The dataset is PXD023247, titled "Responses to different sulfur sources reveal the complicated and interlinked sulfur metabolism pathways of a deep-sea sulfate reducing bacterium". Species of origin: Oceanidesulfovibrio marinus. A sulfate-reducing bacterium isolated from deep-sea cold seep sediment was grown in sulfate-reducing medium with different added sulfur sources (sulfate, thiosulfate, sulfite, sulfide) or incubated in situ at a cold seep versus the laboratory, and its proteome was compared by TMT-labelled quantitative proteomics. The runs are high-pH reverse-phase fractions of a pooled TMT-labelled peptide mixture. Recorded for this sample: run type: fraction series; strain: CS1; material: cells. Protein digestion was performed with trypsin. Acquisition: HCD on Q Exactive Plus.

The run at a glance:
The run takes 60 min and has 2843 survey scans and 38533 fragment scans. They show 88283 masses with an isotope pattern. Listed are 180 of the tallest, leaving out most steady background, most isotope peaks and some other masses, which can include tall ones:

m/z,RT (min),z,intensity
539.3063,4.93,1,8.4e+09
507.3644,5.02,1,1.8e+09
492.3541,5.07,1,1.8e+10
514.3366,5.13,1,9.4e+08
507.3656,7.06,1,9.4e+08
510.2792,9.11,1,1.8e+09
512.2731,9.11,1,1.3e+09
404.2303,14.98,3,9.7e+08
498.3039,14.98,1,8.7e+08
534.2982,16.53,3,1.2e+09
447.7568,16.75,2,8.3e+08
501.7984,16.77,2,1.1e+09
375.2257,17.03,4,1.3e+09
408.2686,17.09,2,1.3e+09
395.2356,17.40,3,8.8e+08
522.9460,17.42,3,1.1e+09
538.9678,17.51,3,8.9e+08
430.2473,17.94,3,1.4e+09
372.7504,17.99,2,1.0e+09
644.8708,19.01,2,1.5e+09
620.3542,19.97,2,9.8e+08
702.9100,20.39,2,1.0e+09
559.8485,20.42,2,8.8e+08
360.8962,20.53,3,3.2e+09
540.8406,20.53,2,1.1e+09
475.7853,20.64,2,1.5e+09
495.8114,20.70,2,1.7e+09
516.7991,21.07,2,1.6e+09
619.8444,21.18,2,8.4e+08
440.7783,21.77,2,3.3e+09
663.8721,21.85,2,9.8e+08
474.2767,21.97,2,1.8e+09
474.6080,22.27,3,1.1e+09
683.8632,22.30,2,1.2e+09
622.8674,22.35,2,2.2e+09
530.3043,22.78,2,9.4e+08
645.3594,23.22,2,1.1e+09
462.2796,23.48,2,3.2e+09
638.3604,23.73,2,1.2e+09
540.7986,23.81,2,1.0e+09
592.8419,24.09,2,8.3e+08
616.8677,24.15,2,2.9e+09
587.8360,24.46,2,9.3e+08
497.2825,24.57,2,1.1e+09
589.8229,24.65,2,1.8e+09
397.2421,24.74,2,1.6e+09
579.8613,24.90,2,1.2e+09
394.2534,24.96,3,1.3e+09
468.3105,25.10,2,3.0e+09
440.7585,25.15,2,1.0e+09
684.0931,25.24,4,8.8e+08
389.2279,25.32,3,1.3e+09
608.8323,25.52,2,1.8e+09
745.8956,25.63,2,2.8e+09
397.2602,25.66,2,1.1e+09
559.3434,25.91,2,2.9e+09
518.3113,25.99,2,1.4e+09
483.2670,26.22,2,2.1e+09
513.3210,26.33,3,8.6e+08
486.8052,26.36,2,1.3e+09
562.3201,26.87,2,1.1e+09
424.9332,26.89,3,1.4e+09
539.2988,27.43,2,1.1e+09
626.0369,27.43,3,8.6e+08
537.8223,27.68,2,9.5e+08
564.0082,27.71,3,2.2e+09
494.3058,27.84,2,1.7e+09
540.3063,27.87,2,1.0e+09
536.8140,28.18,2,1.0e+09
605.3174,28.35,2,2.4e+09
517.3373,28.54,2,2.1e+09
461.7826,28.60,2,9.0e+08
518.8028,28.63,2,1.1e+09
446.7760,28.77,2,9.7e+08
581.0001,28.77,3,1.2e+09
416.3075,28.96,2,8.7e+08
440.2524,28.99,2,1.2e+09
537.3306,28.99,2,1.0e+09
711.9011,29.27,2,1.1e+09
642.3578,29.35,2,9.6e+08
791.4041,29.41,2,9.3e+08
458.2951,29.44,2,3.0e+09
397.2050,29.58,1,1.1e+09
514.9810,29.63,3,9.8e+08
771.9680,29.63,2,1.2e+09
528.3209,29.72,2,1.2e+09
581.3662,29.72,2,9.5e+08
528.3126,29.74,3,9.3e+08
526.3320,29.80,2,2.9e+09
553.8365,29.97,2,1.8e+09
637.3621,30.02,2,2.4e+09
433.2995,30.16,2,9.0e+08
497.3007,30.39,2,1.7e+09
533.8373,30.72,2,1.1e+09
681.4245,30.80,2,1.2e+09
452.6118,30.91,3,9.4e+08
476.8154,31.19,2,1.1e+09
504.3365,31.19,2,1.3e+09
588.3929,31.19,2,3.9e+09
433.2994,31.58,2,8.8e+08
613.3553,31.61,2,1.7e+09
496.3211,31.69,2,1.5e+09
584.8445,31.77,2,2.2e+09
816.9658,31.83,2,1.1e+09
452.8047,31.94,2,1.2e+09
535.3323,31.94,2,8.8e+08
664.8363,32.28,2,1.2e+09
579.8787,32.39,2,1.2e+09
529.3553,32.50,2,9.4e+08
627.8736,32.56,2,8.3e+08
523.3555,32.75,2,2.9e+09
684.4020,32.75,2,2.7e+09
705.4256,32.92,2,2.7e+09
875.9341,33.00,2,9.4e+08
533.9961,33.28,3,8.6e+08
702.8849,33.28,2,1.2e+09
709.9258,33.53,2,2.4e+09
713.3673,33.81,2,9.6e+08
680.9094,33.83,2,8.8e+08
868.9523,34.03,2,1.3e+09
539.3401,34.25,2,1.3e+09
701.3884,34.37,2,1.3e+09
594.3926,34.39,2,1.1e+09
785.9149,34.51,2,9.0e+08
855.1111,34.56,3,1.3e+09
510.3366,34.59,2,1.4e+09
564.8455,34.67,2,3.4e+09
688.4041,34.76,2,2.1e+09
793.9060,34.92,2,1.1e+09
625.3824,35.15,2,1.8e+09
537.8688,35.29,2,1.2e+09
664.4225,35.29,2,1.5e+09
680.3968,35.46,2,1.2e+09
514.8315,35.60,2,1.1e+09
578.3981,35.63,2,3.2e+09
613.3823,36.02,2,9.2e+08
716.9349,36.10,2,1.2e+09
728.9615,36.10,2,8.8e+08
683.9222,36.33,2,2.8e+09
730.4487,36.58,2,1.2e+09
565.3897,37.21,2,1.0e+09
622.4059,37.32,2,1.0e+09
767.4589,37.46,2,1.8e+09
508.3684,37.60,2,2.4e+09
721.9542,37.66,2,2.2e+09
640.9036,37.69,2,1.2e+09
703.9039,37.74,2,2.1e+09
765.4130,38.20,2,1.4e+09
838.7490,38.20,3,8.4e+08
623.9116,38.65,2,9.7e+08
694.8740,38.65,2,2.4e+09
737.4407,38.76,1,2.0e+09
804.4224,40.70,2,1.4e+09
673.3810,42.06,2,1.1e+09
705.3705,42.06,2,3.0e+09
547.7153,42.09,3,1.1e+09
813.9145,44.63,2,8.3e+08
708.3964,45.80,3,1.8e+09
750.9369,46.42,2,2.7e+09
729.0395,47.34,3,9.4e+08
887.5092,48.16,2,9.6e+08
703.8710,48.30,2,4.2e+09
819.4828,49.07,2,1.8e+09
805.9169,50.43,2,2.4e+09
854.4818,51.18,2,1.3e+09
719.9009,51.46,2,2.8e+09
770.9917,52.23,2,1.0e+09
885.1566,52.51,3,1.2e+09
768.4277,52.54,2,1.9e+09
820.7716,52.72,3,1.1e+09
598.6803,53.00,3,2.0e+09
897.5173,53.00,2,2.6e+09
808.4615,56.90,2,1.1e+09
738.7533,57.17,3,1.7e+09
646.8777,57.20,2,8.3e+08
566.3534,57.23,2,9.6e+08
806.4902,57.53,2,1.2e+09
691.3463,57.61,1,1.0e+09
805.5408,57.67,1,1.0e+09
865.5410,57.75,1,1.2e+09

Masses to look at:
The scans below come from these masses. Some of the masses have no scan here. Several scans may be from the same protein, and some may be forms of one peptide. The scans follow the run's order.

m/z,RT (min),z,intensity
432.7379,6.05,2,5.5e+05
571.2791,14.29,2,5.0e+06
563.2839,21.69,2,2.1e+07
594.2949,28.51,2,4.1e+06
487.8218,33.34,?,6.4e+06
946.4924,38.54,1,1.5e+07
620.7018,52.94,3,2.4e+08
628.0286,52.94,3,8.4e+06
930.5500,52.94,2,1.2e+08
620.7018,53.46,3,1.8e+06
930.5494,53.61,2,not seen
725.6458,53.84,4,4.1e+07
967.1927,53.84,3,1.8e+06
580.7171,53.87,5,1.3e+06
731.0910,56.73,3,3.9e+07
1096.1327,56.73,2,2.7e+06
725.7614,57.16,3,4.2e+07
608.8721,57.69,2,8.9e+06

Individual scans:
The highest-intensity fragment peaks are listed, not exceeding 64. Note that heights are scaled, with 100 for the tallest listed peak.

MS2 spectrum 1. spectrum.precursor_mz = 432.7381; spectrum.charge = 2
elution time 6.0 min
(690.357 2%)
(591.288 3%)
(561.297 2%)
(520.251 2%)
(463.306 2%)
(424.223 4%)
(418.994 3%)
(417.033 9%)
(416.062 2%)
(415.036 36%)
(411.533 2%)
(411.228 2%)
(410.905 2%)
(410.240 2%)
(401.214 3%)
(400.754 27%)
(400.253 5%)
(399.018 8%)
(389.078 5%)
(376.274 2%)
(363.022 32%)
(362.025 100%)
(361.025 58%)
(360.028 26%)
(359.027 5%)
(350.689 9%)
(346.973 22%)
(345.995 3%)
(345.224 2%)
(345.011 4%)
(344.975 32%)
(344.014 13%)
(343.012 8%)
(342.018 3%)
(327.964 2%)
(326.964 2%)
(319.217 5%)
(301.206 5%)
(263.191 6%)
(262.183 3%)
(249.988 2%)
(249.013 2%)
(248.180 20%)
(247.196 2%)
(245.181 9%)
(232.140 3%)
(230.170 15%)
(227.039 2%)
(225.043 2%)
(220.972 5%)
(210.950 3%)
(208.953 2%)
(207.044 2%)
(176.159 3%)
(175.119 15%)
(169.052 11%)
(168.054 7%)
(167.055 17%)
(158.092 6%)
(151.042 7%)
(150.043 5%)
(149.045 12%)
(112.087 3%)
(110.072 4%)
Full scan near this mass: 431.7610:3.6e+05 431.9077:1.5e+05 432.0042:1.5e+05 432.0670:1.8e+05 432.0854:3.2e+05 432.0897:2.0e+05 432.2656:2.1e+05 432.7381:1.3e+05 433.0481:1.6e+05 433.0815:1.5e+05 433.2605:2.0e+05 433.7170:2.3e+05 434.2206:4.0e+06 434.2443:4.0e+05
Interpretation: RFSEAVR
Confidence: 45%
Next best: something else 55%
Marked peaks: y1 at 175.119; y3 at 345.224; y5 at 561.297; b4 at 520.251; b5 at 591.288; b6 at 690.357; y1-NH3 at 158.092; prec-NH3++ at 424.223; R-NH3 immonium at 112.087

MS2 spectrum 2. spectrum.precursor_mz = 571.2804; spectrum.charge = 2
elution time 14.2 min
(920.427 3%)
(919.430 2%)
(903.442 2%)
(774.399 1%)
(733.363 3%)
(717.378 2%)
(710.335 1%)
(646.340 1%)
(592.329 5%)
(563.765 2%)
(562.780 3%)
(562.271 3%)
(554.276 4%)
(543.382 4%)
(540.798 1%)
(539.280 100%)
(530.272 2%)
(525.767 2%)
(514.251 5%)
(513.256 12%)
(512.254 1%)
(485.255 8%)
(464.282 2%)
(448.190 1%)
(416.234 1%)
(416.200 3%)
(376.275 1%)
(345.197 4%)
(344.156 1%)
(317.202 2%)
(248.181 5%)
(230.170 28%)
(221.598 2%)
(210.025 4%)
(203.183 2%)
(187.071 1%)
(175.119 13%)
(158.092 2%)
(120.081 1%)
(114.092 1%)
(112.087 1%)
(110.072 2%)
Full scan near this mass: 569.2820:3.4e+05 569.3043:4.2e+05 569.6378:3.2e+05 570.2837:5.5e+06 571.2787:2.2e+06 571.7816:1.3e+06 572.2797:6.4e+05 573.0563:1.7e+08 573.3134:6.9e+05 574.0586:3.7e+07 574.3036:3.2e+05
Interpretation: (+229.16)-DAM(+15.99)FAGER
Confidence: 90%
Marked peaks: y1 at 175.119; b1 at 345.197; b2 at 416.234; b4 at 710.335; y1-NH3 at 158.092; y3-NH3 at 344.156; y7-CH4SO at 733.363; b4-CH4SO at 646.340; b5-CH4SO at 717.378; b6-CH4SO at 774.399; b7-CH4SO at 903.442; a1 at 317.202; prec-CH4SO++ at 539.280; prec-H2O++ at 562.271; R-NH3 immonium at 112.087; F immonium at 120.081; cleaved tag at 230.170

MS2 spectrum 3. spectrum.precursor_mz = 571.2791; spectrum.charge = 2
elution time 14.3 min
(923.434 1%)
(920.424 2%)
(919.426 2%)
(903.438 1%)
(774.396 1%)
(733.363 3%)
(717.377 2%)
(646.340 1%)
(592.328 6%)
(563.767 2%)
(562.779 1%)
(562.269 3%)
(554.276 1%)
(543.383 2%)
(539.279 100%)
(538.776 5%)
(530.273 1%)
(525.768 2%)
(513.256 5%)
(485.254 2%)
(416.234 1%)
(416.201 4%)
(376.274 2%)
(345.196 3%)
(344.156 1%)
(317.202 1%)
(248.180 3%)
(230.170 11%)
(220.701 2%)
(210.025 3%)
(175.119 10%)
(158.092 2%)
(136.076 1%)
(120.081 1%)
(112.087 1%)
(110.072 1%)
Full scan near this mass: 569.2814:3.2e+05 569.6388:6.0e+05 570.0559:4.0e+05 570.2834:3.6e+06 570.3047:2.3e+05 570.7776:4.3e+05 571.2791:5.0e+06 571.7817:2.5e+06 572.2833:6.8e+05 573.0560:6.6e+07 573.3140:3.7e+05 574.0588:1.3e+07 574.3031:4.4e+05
The same precursor as scan 2 and at about the same time. The peaks in common include scan 2's b1, b2 and y1.
Interpretation: (+229.16)-DAM(+15.99)FAGER
Confidence: 90%
Marked peaks: y1 at 175.119; b1 at 345.196; b2 at 416.234; y1-NH3 at 158.092; y3-NH3 at 344.156; y7-CH4SO at 733.363; b4-CH4SO at 646.340; b5-CH4SO at 717.377; b6-CH4SO at 774.396; b7-CH4SO at 903.438; a1 at 317.202; prec-CH4SO++ at 539.279; prec-H2O++ at 562.269; R-NH3 immonium at 112.087; F immonium at 120.081; cleaved tag at 230.170

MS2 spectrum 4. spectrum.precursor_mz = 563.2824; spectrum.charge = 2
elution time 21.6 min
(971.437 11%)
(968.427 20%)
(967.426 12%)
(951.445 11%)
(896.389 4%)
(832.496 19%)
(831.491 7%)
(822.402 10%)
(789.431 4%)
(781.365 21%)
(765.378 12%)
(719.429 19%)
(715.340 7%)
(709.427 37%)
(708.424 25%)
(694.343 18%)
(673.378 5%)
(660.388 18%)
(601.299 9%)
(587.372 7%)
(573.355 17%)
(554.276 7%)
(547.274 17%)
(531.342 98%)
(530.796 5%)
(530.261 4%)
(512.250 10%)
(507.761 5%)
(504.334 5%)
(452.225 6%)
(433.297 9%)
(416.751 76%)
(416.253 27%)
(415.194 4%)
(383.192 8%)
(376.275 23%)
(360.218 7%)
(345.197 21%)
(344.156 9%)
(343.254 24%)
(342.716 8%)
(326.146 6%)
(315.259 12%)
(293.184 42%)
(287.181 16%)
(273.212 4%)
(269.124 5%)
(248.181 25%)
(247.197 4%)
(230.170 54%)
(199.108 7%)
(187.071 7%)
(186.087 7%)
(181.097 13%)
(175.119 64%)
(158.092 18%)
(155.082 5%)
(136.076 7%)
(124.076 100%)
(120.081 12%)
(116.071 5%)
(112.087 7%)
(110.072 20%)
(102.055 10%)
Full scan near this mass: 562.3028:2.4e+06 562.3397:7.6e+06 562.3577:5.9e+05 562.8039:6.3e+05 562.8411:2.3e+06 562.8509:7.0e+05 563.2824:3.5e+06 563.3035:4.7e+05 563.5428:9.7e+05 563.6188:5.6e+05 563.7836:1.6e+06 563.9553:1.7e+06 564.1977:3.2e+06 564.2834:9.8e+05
Relative to scan 2, this peptide measures about 16.00 Da lighter. Recurring here: that scan's b1 and y1. Shifted by that mass: scan 2's b4 to 694.343.
Interpretation: (+229.16)-DAMFAGER
Confidence: 99%
Marked peaks: y1 at 175.119; y7 at 781.365; b1 at 345.197; b3 at 547.274; b4 at 694.343; b5 at 765.378; b6 at 822.402; b7 at 951.445; y1-NH3 at 158.092; y3-NH3 at 344.156; y4-NH3 at 415.194; prec-H2O++ at 554.276; E immonium at 102.055; R-NH3 immonium at 112.087; F immonium at 120.081; cleaved tag at 230.170

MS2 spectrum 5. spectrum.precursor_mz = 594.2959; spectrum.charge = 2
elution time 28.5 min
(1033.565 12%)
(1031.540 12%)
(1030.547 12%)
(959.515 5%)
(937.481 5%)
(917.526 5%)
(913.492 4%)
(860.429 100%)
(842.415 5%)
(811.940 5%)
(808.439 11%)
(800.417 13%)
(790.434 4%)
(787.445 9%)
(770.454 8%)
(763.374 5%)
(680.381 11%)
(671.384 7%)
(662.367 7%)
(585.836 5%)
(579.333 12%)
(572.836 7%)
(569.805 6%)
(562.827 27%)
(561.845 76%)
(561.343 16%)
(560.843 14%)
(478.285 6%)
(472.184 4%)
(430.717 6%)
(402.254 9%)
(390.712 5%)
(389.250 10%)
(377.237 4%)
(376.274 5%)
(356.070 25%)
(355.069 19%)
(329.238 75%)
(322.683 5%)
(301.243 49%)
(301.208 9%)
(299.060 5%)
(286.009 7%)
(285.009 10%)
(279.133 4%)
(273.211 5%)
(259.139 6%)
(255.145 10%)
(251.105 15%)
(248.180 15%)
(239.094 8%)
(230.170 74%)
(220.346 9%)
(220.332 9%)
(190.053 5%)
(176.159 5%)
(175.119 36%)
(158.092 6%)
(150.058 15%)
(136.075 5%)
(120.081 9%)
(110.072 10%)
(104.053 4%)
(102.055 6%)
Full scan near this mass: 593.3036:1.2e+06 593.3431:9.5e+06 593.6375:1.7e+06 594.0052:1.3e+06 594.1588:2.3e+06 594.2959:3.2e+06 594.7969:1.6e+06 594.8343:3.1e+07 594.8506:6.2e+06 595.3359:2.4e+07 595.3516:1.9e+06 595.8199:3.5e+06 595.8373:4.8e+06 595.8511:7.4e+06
Interpretation: (+229.16)-TFTTQETM
Confidence: 85%
Next best: something else 15%
Marked peaks: y1 at 150.058; y2 at 251.105; b2 at 478.285; b3 at 579.333; b4 at 680.381; b5 at 808.439; b6 at 937.481; b4-H2O at 662.367; b5-H2O at 790.434; E immonium at 102.055; M immonium at 104.053; F immonium at 120.081; cleaved tag at 230.170

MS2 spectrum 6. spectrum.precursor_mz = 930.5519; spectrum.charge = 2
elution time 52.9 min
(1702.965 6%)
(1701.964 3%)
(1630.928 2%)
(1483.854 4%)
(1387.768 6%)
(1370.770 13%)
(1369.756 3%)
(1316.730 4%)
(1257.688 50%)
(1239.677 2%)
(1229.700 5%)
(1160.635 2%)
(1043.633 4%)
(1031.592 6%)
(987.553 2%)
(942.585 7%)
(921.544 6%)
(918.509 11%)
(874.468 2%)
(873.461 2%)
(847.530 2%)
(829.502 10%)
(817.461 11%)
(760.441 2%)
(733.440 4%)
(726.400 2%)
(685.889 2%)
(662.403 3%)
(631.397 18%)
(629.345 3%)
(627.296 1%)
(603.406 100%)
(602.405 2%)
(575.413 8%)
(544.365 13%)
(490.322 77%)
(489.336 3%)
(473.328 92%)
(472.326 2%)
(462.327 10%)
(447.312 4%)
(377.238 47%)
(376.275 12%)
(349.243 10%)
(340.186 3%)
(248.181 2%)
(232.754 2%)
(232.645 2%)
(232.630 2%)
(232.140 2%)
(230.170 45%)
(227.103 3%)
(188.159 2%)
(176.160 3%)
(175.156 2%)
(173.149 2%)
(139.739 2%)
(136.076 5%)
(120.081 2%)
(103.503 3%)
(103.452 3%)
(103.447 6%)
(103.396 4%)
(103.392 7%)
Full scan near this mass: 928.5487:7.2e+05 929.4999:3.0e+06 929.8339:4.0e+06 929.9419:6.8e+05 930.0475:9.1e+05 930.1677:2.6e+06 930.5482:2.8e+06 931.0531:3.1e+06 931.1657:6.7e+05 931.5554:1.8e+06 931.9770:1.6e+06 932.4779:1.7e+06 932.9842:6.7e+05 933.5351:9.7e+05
Interpretation: (+229.16)-FILPELTGESAPK(+229.16)
Confidence: 99%
Marked peaks: y1 at 376.275; y2 at 473.328; y3 at 544.365; y4 at 631.397; y5 at 760.441; y6 at 817.461; y7 at 918.509; y8 at 1031.592; y9 at 1160.635; y10 at 1257.688; y10++ at 629.345; y11 at 1370.770; y11++ at 685.889; y12 at 1483.854; b1 at 377.238; b2 at 490.322; b3 at 603.406; b5 at 829.502; b6 at 942.585; b7 at 1043.633; b9 at 1229.700; b10 at 1316.730; b11 at 1387.768; y10-H2O at 1239.677; b11-H2O at 1369.756; a1 at 349.243; a2 at 462.327; a3 at 575.413; prec-H2O++ at 921.544; int PE at 227.103; int LPE at 340.186; int PELTGE at 627.296; F immonium at 120.081; cleaved tag at 230.170
Likely co-fragmented peptide: (+229.16)-NPDGLFISGYYNEGALIASQAK(+229.16) (3+), giving y2 at 447.312; y4 at 662.403; b5 at 726.400; y5 at 733.440; b6 at 873.461

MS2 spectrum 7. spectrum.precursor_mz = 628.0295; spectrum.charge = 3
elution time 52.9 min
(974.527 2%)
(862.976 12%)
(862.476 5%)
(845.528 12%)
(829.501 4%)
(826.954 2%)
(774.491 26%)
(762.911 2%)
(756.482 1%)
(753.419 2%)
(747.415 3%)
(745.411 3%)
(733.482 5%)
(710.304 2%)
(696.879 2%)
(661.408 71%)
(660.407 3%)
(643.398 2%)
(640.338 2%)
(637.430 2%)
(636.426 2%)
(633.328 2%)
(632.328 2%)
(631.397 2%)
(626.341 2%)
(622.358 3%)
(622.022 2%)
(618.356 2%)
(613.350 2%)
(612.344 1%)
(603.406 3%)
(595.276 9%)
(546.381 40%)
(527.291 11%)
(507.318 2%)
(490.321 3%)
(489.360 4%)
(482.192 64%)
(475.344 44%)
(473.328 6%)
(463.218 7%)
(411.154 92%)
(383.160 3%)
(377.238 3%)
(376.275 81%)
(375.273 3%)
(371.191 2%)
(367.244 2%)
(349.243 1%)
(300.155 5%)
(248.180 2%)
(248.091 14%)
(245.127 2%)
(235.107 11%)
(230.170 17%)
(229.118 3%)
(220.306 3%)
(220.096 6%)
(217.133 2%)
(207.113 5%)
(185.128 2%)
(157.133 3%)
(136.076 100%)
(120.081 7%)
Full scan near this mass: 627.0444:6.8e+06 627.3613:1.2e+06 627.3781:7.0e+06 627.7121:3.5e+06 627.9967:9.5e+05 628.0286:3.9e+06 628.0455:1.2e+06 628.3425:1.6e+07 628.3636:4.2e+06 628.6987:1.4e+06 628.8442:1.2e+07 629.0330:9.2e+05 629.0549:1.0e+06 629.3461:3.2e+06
Compared with scan 6, this peptide measures about 21.98 Da heavier. Shared peaks include that scan's b1, b2, b3, b5, y1, y2 and y4. Shifted by that mass, divided by the ion's charge: scan 6's y10++ to 640.338, y11++ to 696.879.
Interpretation: (+229.16)-FILPELTGESAPK(+229.16) plus a sodium ion in place of a proton (+21.982 Da), site not determined
Confidence: 90%
Marked peaks: y1 at 376.275; y2 at 473.328; y4 at 631.397; y8++ at 527.291; y10++ at 640.338; y11++ at 696.879; y12++ at 753.419; b1 at 377.238; b2 at 490.321; b3 at 603.406; b5 at 829.501; a1 at 349.243; prec-H2O+++ at 622.022; prec-NH3+++ at 622.358; F immonium at 120.081; cleaved tag at 230.170

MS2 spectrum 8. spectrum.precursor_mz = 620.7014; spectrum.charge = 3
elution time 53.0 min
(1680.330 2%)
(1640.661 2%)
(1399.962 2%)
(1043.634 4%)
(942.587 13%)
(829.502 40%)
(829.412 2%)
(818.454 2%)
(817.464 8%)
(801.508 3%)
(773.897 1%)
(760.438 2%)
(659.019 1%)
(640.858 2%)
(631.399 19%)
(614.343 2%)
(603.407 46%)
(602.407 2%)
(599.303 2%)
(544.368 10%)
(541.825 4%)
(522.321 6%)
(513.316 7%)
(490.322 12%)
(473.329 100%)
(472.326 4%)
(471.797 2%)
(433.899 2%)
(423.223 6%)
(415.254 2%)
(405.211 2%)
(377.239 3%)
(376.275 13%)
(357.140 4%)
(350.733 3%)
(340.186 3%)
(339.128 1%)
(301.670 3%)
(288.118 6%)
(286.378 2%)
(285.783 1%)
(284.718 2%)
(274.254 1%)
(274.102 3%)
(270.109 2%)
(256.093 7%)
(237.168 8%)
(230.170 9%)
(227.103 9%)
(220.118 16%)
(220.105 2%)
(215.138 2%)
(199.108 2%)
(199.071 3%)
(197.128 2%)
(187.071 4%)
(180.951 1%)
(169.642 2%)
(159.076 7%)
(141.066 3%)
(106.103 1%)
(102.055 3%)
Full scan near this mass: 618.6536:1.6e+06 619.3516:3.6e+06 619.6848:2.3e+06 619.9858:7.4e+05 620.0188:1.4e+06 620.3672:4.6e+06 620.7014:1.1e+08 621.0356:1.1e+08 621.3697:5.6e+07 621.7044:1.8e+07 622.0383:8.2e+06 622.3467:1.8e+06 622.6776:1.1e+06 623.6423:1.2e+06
The same neutral mass as scan 6, at another charge and at about the same time. Recurring here: scan 6's b6, b7, y1, y2, y3, y4, y5 and y6.
Interpretation: (+229.16)-FILPELTGESAPK(+229.16)
Confidence: 99%
Marked peaks: y1 at 376.275; y2 at 473.329; y2++ at 237.168; y3 at 544.368; y4 at 631.399; y5 at 760.438; y6 at 817.464; b1 at 377.239; b2 at 490.322; b3 at 603.407; b5 at 829.502; b6 at 942.587; b7 at 1043.634; a5 at 801.508; int TG-H2O at 141.066; int TG at 159.076; int GE at 187.071; int LT-H2O at 197.128; int PE-CO at 199.108; int LT at 215.138; int PE at 227.103; int GES-H2O at 256.093; int TGE-H2O at 270.109; int GES at 274.102; int TGE at 288.118; int LPE at 340.186; E immonium at 102.055; cleaved tag at 230.170

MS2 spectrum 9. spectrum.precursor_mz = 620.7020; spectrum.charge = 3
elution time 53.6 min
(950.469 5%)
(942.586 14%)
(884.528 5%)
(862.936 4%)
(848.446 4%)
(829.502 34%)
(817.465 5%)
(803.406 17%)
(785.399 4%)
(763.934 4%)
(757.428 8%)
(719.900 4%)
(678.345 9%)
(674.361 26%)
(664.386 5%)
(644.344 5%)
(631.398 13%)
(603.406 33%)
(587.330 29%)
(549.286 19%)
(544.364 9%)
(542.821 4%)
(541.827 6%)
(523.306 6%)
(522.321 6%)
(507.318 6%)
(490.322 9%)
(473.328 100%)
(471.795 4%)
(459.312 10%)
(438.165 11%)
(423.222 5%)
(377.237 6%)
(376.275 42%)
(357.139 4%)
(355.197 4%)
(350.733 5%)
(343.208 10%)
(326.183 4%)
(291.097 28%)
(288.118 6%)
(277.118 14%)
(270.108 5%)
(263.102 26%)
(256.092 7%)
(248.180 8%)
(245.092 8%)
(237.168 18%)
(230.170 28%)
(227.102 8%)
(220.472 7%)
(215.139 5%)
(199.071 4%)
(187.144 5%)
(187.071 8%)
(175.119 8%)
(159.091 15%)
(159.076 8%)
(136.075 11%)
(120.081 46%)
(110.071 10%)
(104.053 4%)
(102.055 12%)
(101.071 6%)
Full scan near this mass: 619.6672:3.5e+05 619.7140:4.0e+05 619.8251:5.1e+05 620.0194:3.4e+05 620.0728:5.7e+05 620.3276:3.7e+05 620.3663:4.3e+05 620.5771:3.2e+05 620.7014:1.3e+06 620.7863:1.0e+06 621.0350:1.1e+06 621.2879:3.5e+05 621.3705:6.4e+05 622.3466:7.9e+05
The same precursor as scan 8. Recurring here: that scan's b5, b6, y1, y2, y2++, y3, y4 and y6.
Interpretation: (+229.16)-FILPELTGESAPK(+229.16)
Confidence: 99%
Marked peaks: y1 at 376.275; y2 at 473.328; y2++ at 237.168; y3 at 544.364; y4 at 631.398; y6 at 817.465; b1 at 377.237; b2 at 490.322; b3 at 603.406; b5 at 829.502; b6 at 942.586; int TG at 159.076; int GE at 187.071; int LT-CO at 187.144; int LT at 215.139; int PE at 227.102; int TGE-H2O at 270.108; int TGE at 288.118; E immonium at 102.055; F immonium at 120.081; cleaved tag at 230.170

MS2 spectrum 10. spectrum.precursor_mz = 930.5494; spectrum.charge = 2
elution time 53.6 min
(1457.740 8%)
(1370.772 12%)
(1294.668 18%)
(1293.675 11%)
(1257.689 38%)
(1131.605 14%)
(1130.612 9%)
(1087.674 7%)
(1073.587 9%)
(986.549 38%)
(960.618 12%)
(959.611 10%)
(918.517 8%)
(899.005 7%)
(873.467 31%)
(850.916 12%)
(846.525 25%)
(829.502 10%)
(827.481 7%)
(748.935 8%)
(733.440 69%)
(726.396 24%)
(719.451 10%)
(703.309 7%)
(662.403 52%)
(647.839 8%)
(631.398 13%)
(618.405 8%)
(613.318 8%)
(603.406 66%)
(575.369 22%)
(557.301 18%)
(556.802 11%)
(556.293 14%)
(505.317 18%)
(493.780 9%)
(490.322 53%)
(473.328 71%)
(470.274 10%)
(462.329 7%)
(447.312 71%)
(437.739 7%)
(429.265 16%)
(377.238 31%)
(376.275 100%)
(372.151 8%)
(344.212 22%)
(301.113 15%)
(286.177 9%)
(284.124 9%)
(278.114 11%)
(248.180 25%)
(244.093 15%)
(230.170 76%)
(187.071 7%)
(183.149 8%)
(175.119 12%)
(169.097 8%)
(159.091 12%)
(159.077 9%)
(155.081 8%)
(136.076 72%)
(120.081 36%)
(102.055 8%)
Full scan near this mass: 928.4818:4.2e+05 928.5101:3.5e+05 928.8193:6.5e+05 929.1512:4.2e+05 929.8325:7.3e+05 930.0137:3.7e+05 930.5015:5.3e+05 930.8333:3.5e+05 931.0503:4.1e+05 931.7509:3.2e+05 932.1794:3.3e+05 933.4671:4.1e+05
Same neutral mass as scan 9, at another charge and at about the same time. Shared peaks include that scan's b1, b2, b3, b5, y1, y2 and y4.
Interpretation: (+229.16)-FILPELTGESAPK(+229.16)
Confidence: 99%
Marked peaks: y1 at 376.275; y2 at 473.328; y4 at 631.398; y7 at 918.517; y10 at 1257.689; y11 at 1370.772; b1 at 377.238; b2 at 490.322; b3 at 603.406; b5 at 829.502; a2 at 462.329; E immonium at 102.055; F immonium at 120.081; cleaved tag at 230.170

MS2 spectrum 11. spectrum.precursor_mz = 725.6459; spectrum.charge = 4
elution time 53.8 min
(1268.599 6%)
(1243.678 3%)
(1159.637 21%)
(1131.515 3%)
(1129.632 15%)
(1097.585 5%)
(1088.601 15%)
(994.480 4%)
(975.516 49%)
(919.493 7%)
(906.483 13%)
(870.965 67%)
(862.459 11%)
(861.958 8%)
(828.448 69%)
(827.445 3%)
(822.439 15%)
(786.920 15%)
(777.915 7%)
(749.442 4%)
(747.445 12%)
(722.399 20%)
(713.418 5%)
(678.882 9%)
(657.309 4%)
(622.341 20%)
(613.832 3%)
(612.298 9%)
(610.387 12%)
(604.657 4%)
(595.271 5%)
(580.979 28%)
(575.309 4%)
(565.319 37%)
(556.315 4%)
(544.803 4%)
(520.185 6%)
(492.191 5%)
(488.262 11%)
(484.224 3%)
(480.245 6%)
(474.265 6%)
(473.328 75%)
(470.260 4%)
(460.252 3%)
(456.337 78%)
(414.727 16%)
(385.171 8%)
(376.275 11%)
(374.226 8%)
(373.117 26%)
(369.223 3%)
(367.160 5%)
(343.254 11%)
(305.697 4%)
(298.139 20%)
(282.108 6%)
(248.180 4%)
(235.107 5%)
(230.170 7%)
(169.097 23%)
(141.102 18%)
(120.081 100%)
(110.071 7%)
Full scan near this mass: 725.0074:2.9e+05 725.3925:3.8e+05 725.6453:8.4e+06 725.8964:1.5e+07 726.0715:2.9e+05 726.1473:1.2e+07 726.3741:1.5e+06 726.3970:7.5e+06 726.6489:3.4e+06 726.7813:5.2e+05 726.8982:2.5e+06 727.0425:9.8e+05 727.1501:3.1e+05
Interpretation: (+229.16)-LIPC(+57.02)DFLAPAESLNPLGDHHPK(+229.16)
Confidence: 99%
Marked peaks: y1 at 376.275; y2 at 473.328; y3 at 610.387; y3++ at 305.697; y4 at 747.445; y4++ at 374.226; y6 at 919.493; y6++ at 460.252; y8 at 1129.632; y8++ at 565.319; y9 at 1243.678; y9++ at 622.341; y10++ at 678.882; y11++ at 722.399; y12++ at 786.920; y13++ at 822.439; y14++ at 870.965; y14+++ at 580.979; y15++ at 906.483; y15+++ at 604.657; b1 at 343.254; b2 at 456.337; b4 at 713.418; b5 at 828.448; b6 at 975.516; b7 at 1088.601; b8 at 1159.637; y8-H2O++ at 556.315; y9-NH3++ at 613.832; y12-H2O++ at 777.915; y14-H2O++ at 861.958; int AP-CO at 141.102; int AP at 169.097; int PAE at 298.139; int PC(+57.02)D at 373.117; int PAES at 385.171; int PC(+57.02)DF at 520.185; int PAESLN at 612.298; int PLGDHH at 657.309; H immonium at 110.071; F immonium at 120.081; cleaved tag at 230.170; y14-H2O++ iso1 at 862.459

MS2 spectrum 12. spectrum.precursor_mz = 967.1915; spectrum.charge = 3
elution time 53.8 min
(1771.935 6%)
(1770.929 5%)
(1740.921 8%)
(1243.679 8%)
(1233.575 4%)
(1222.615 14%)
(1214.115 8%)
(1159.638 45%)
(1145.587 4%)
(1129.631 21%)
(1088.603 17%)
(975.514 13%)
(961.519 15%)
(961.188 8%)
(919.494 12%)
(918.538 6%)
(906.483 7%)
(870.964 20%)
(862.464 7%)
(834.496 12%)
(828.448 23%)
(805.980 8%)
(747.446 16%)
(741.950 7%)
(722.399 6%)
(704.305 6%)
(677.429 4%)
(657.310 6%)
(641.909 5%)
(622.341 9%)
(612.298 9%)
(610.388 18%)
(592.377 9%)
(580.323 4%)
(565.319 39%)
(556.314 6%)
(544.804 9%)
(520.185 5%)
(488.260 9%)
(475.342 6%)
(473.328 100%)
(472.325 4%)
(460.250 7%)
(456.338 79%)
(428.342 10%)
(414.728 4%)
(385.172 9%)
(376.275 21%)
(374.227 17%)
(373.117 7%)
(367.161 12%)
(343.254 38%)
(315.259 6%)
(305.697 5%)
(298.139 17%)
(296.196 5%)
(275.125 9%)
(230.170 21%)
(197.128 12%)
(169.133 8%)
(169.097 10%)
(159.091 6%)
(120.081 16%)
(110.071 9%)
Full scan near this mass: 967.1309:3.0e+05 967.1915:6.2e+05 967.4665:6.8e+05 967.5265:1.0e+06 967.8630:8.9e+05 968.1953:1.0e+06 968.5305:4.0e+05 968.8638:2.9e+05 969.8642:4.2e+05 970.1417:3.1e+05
The same neutral mass as scan 11, in a different charge state and at about the same time. Recurring here: scan 11's y6++, y8, y8++, y9, y9++, y11++, y14++ and y15++.
Interpretation: (+229.16)-LIPC(+57.02)DFLAPAESLNPLGDHHPK(+229.16)
Confidence: 99%
Marked peaks: y1 at 376.275; y2 at 473.328; y3 at 610.388; y3++ at 305.697; y4 at 747.446; y4++ at 374.227; y6 at 919.494; y6++ at 460.250; y8 at 1129.631; y8++ at 565.319; y9 at 1243.679; y9++ at 622.341; y11++ at 722.399; y14 at 1740.921; y14++ at 870.964; y15++ at 906.483; y20++ at 1222.615; b1 at 343.254; b2 at 456.338; b5 at 828.448; b6 at 975.514; b7 at 1088.603; b8 at 1159.638; b14 at 1770.929; b19++ at 1145.587; b20++ at 1214.115; y3-H2O at 592.377; y8-H2O++ at 556.314; a1 at 315.259; a2 at 428.342; prec-H2O+++ at 961.188; prec-NH3+++ at 961.519; int AP at 169.097; int HH at 275.125; int PAE at 298.139; int PC(+57.02)D at 373.117; int PAES at 385.172; int PC(+57.02)DF at 520.185; int PAESLN at 612.298; int PLGDHH at 657.310; int PC(+57.02)DFLA at 704.305; H immonium at 110.071; F immonium at 120.081; cleaved tag at 230.170; b14 iso1 at 1771.935

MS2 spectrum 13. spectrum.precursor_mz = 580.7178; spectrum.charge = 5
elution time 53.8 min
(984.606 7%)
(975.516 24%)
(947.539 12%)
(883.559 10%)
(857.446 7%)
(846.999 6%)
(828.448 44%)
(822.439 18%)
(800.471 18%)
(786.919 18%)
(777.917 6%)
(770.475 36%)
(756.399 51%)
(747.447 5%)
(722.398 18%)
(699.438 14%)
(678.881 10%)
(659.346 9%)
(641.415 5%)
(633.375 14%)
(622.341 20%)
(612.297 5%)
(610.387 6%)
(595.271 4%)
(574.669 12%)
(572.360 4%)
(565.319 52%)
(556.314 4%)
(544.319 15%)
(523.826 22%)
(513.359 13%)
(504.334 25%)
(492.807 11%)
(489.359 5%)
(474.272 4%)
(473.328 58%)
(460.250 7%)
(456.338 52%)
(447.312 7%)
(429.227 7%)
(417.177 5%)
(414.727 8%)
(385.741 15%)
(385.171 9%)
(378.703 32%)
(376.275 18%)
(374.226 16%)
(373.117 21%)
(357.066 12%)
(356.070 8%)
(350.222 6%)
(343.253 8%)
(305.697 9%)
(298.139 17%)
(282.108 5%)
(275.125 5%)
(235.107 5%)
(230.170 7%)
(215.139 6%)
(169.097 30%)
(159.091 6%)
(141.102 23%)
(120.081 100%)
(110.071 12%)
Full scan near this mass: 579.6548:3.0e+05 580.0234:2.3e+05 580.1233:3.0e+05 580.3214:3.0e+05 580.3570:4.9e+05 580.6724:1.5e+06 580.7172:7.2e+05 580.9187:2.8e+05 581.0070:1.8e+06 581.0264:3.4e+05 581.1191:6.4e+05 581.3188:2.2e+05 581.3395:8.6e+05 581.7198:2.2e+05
Same neutral mass as scan 12, at another charge and at about the same time. The peaks in common include that scan's y3, y3++, y4, y4++, y6++, y8++, y9++ and y11++.
Interpretation: (+229.16)-LIPC(+57.02)DFLAPAESLNPLGDHHPK(+229.16)
Confidence: 99%
Marked peaks: y1 at 376.275; y2 at 473.328; y3 at 610.387; y3++ at 305.697; y4 at 747.447; y4++ at 374.226; y6++ at 460.250; y8++ at 565.319; y9++ at 622.341; y10++ at 678.881; y11++ at 722.398; y12++ at 786.919; y13++ at 822.439; b1 at 343.253; b2 at 456.338; b5 at 828.448; b6 at 975.516; y8-H2O++ at 556.314; y12-H2O++ at 777.917; int AP-CO at 141.102; int AP at 169.097; int HH at 275.125; int PAE at 298.139; int PC(+57.02)D at 373.117; int PAES at 385.171; int PAESLN at 612.297; H immonium at 110.071; F immonium at 120.081; cleaved tag at 230.170
Likely co-fragmented peptide: (+229.16)-LAVWALTPDGAALGR (3+), giving b3 at 513.359; y6 at 544.319; y7 at 659.346; b4 at 699.438; y8 at 756.399; b5 at 770.475; y9 at 857.446; b6 at 883.559; b7 at 984.606

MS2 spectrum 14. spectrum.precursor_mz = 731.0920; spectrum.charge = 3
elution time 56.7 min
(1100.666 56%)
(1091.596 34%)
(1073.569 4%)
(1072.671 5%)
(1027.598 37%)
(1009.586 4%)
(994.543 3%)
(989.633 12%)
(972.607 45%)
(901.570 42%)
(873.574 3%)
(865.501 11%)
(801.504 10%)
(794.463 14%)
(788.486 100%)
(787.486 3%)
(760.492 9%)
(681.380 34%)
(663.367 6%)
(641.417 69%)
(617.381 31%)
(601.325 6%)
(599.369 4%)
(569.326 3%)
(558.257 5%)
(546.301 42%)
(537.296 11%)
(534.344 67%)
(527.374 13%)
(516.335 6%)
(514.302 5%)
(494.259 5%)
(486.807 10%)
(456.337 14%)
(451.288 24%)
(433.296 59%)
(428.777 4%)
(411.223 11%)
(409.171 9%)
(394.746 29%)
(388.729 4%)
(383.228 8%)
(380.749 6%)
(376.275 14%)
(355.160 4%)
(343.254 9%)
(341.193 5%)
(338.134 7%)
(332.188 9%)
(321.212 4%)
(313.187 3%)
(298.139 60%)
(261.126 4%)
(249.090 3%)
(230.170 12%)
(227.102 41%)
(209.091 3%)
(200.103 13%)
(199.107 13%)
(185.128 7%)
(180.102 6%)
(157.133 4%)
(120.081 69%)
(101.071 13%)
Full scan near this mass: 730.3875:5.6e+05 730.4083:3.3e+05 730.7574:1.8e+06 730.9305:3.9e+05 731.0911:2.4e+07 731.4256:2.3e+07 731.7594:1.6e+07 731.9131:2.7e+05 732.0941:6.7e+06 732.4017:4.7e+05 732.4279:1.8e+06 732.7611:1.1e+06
Interpretation: (+229.16)-LLANFLAQPEALM(+15.99)TGK(+229.16)
Confidence: 99%
Marked peaks: y1 at 376.275; y2 at 433.296; y3 at 534.344; y4 at 681.380; y4++ at 341.193; y5 at 794.463; y6 at 865.501; y7 at 994.543; y8 at 1091.596; y8++ at 546.301; b1 at 343.254; b2 at 456.337; b3 at 527.374; b4 at 641.417; b5 at 788.486; b6 at 901.570; b7 at 972.607; b8 at 1100.666; y3-H2O at 516.335; y4-CH4SO at 617.381; y4-H2O at 663.367; y4-H2O++ at 332.188; y5-H2O++ at 388.729; y6-CH4SO at 801.504; y8-CH4SO at 1027.598; y8-CH4SO++ at 514.302; y8-H2O++ at 537.296; y9-H2O++ at 601.325; a5 at 760.492; a6 at 873.574; a8 at 1072.671; int LA-CO at 157.133; int LA at 185.128; int PE-CO at 199.107; int AQ at 200.103; int PE-H2O at 209.091; int PE at 227.102; int M(+15.99)T at 249.090; int LM(+15.99) at 261.126; int PEA at 298.139; int LAQ at 313.187; int QPE at 355.160; int PEAL at 411.223; int PEALM(+15.99) at 558.257; Q immonium at 101.071; F immonium at 120.081; cleaved tag at 230.170

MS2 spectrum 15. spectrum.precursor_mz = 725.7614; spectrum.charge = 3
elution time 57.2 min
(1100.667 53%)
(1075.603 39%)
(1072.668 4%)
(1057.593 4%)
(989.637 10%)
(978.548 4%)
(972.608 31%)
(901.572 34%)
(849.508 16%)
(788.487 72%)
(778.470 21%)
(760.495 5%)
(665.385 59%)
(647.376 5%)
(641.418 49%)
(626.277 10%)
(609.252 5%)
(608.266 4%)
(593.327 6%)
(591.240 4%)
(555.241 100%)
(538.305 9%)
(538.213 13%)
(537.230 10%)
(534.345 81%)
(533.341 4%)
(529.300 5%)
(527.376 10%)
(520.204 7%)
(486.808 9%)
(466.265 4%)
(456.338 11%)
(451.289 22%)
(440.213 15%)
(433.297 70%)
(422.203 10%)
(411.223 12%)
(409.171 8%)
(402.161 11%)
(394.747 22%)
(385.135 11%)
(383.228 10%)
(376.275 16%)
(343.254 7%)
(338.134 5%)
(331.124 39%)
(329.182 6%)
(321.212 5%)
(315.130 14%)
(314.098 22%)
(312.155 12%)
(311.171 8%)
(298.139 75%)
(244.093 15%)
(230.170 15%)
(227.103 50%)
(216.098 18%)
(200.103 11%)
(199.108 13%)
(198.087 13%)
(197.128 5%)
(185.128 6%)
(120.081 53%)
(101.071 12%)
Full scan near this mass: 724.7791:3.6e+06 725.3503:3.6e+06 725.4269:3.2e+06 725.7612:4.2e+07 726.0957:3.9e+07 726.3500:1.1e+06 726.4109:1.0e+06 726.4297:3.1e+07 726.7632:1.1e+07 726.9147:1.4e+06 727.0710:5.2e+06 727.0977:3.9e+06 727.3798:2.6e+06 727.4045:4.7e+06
Compared with scan 14, the neutral mass is about 15.99 Da lighter. The peaks in common include scan 14's b4, b5, b6, b7, b8, y1, y2 and y3. Shifted by that mass: scan 14's y4 to 665.385, y5 to 778.470, y6 to 849.508, y7 to 978.548, y8 to 1075.603.
Interpretation: (+229.16)-LLANFLAQPEALMTGK(+229.16)
Confidence: 99%
Marked peaks: y1 at 376.275; y2 at 433.297; y3 at 534.345; y4 at 665.385; y5 at 778.470; y6 at 849.508; y7 at 978.548; y8 at 1075.603; y8++ at 538.305; b1 at 343.254; b2 at 456.338; b3 at 527.376; b4 at 641.418; b5 at 788.487; b6 at 901.572; b7 at 972.608; b8 at 1100.667; y4-H2O at 647.376; y8-H2O at 1057.593; y8-H2O++ at 529.300; y9-H2O++ at 593.327; a5 at 760.495; a8 at 1072.668; int LA at 185.128; int PE-CO at 199.108; int AQ at 200.103; int PE at 227.103; int PEA at 298.139; int PEAL at 411.223; Q immonium at 101.071; F immonium at 120.081; cleaved tag at 230.170

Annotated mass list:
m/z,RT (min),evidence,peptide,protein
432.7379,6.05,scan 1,RFSEAVR (only a guess),"pgi, if the peptide is right"
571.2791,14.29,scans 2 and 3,(+229.16)-DAM(+15.99)FAGER,pgi
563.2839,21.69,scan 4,(+229.16)-DAMFAGER,pgi
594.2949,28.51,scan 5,(+229.16)-TFTTQETM,pgi
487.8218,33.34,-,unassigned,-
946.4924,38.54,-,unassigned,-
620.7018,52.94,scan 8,(+229.16)-FILPELTGESAPK(+229.16),pgi
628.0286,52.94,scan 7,"(+229.16)-FILPELTGESAPK(+229.16), carrying a sodium ion in place of a proton (+21.982 Da) at an undetermined site",pgi
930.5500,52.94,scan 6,(+229.16)-FILPELTGESAPK(+229.16),pgi
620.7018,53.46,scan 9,(+229.16)-FILPELTGESAPK(+229.16),pgi
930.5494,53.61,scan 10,(+229.16)-FILPELTGESAPK(+229.16),pgi
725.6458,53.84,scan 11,(+229.16)-LIPC(+57.02)DFLAPAESLNPLGDHHPK(+229.16),pgi
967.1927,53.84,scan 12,(+229.16)-LIPC(+57.02)DFLAPAESLNPLGDHHPK(+229.16),pgi
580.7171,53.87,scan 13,(+229.16)-LIPC(+57.02)DFLAPAESLNPLGDHHPK(+229.16),pgi
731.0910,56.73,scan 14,(+229.16)-LLANFLAQPEALM(+15.99)TGK(+229.16),pgi
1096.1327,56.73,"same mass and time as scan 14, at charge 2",(+229.16)-LLANFLAQPEALM(+15.99)TGK(+229.16),pgi
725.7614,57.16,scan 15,(+229.16)-LLANFLAQPEALMTGK(+229.16),pgi
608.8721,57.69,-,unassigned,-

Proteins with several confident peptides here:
- Scans 2, 3, 4, 5, 6, 7, 8, 9, 10, 11, 12, 13, 14 and 15: 5 peptides of Glucose-6-phosphate isomerase (pgi, A0ABX6NKC6). These scans cover residues 77-84, 210-217, 399-436 and 520-532 of its 552 residues. Scan 1 may belong here too.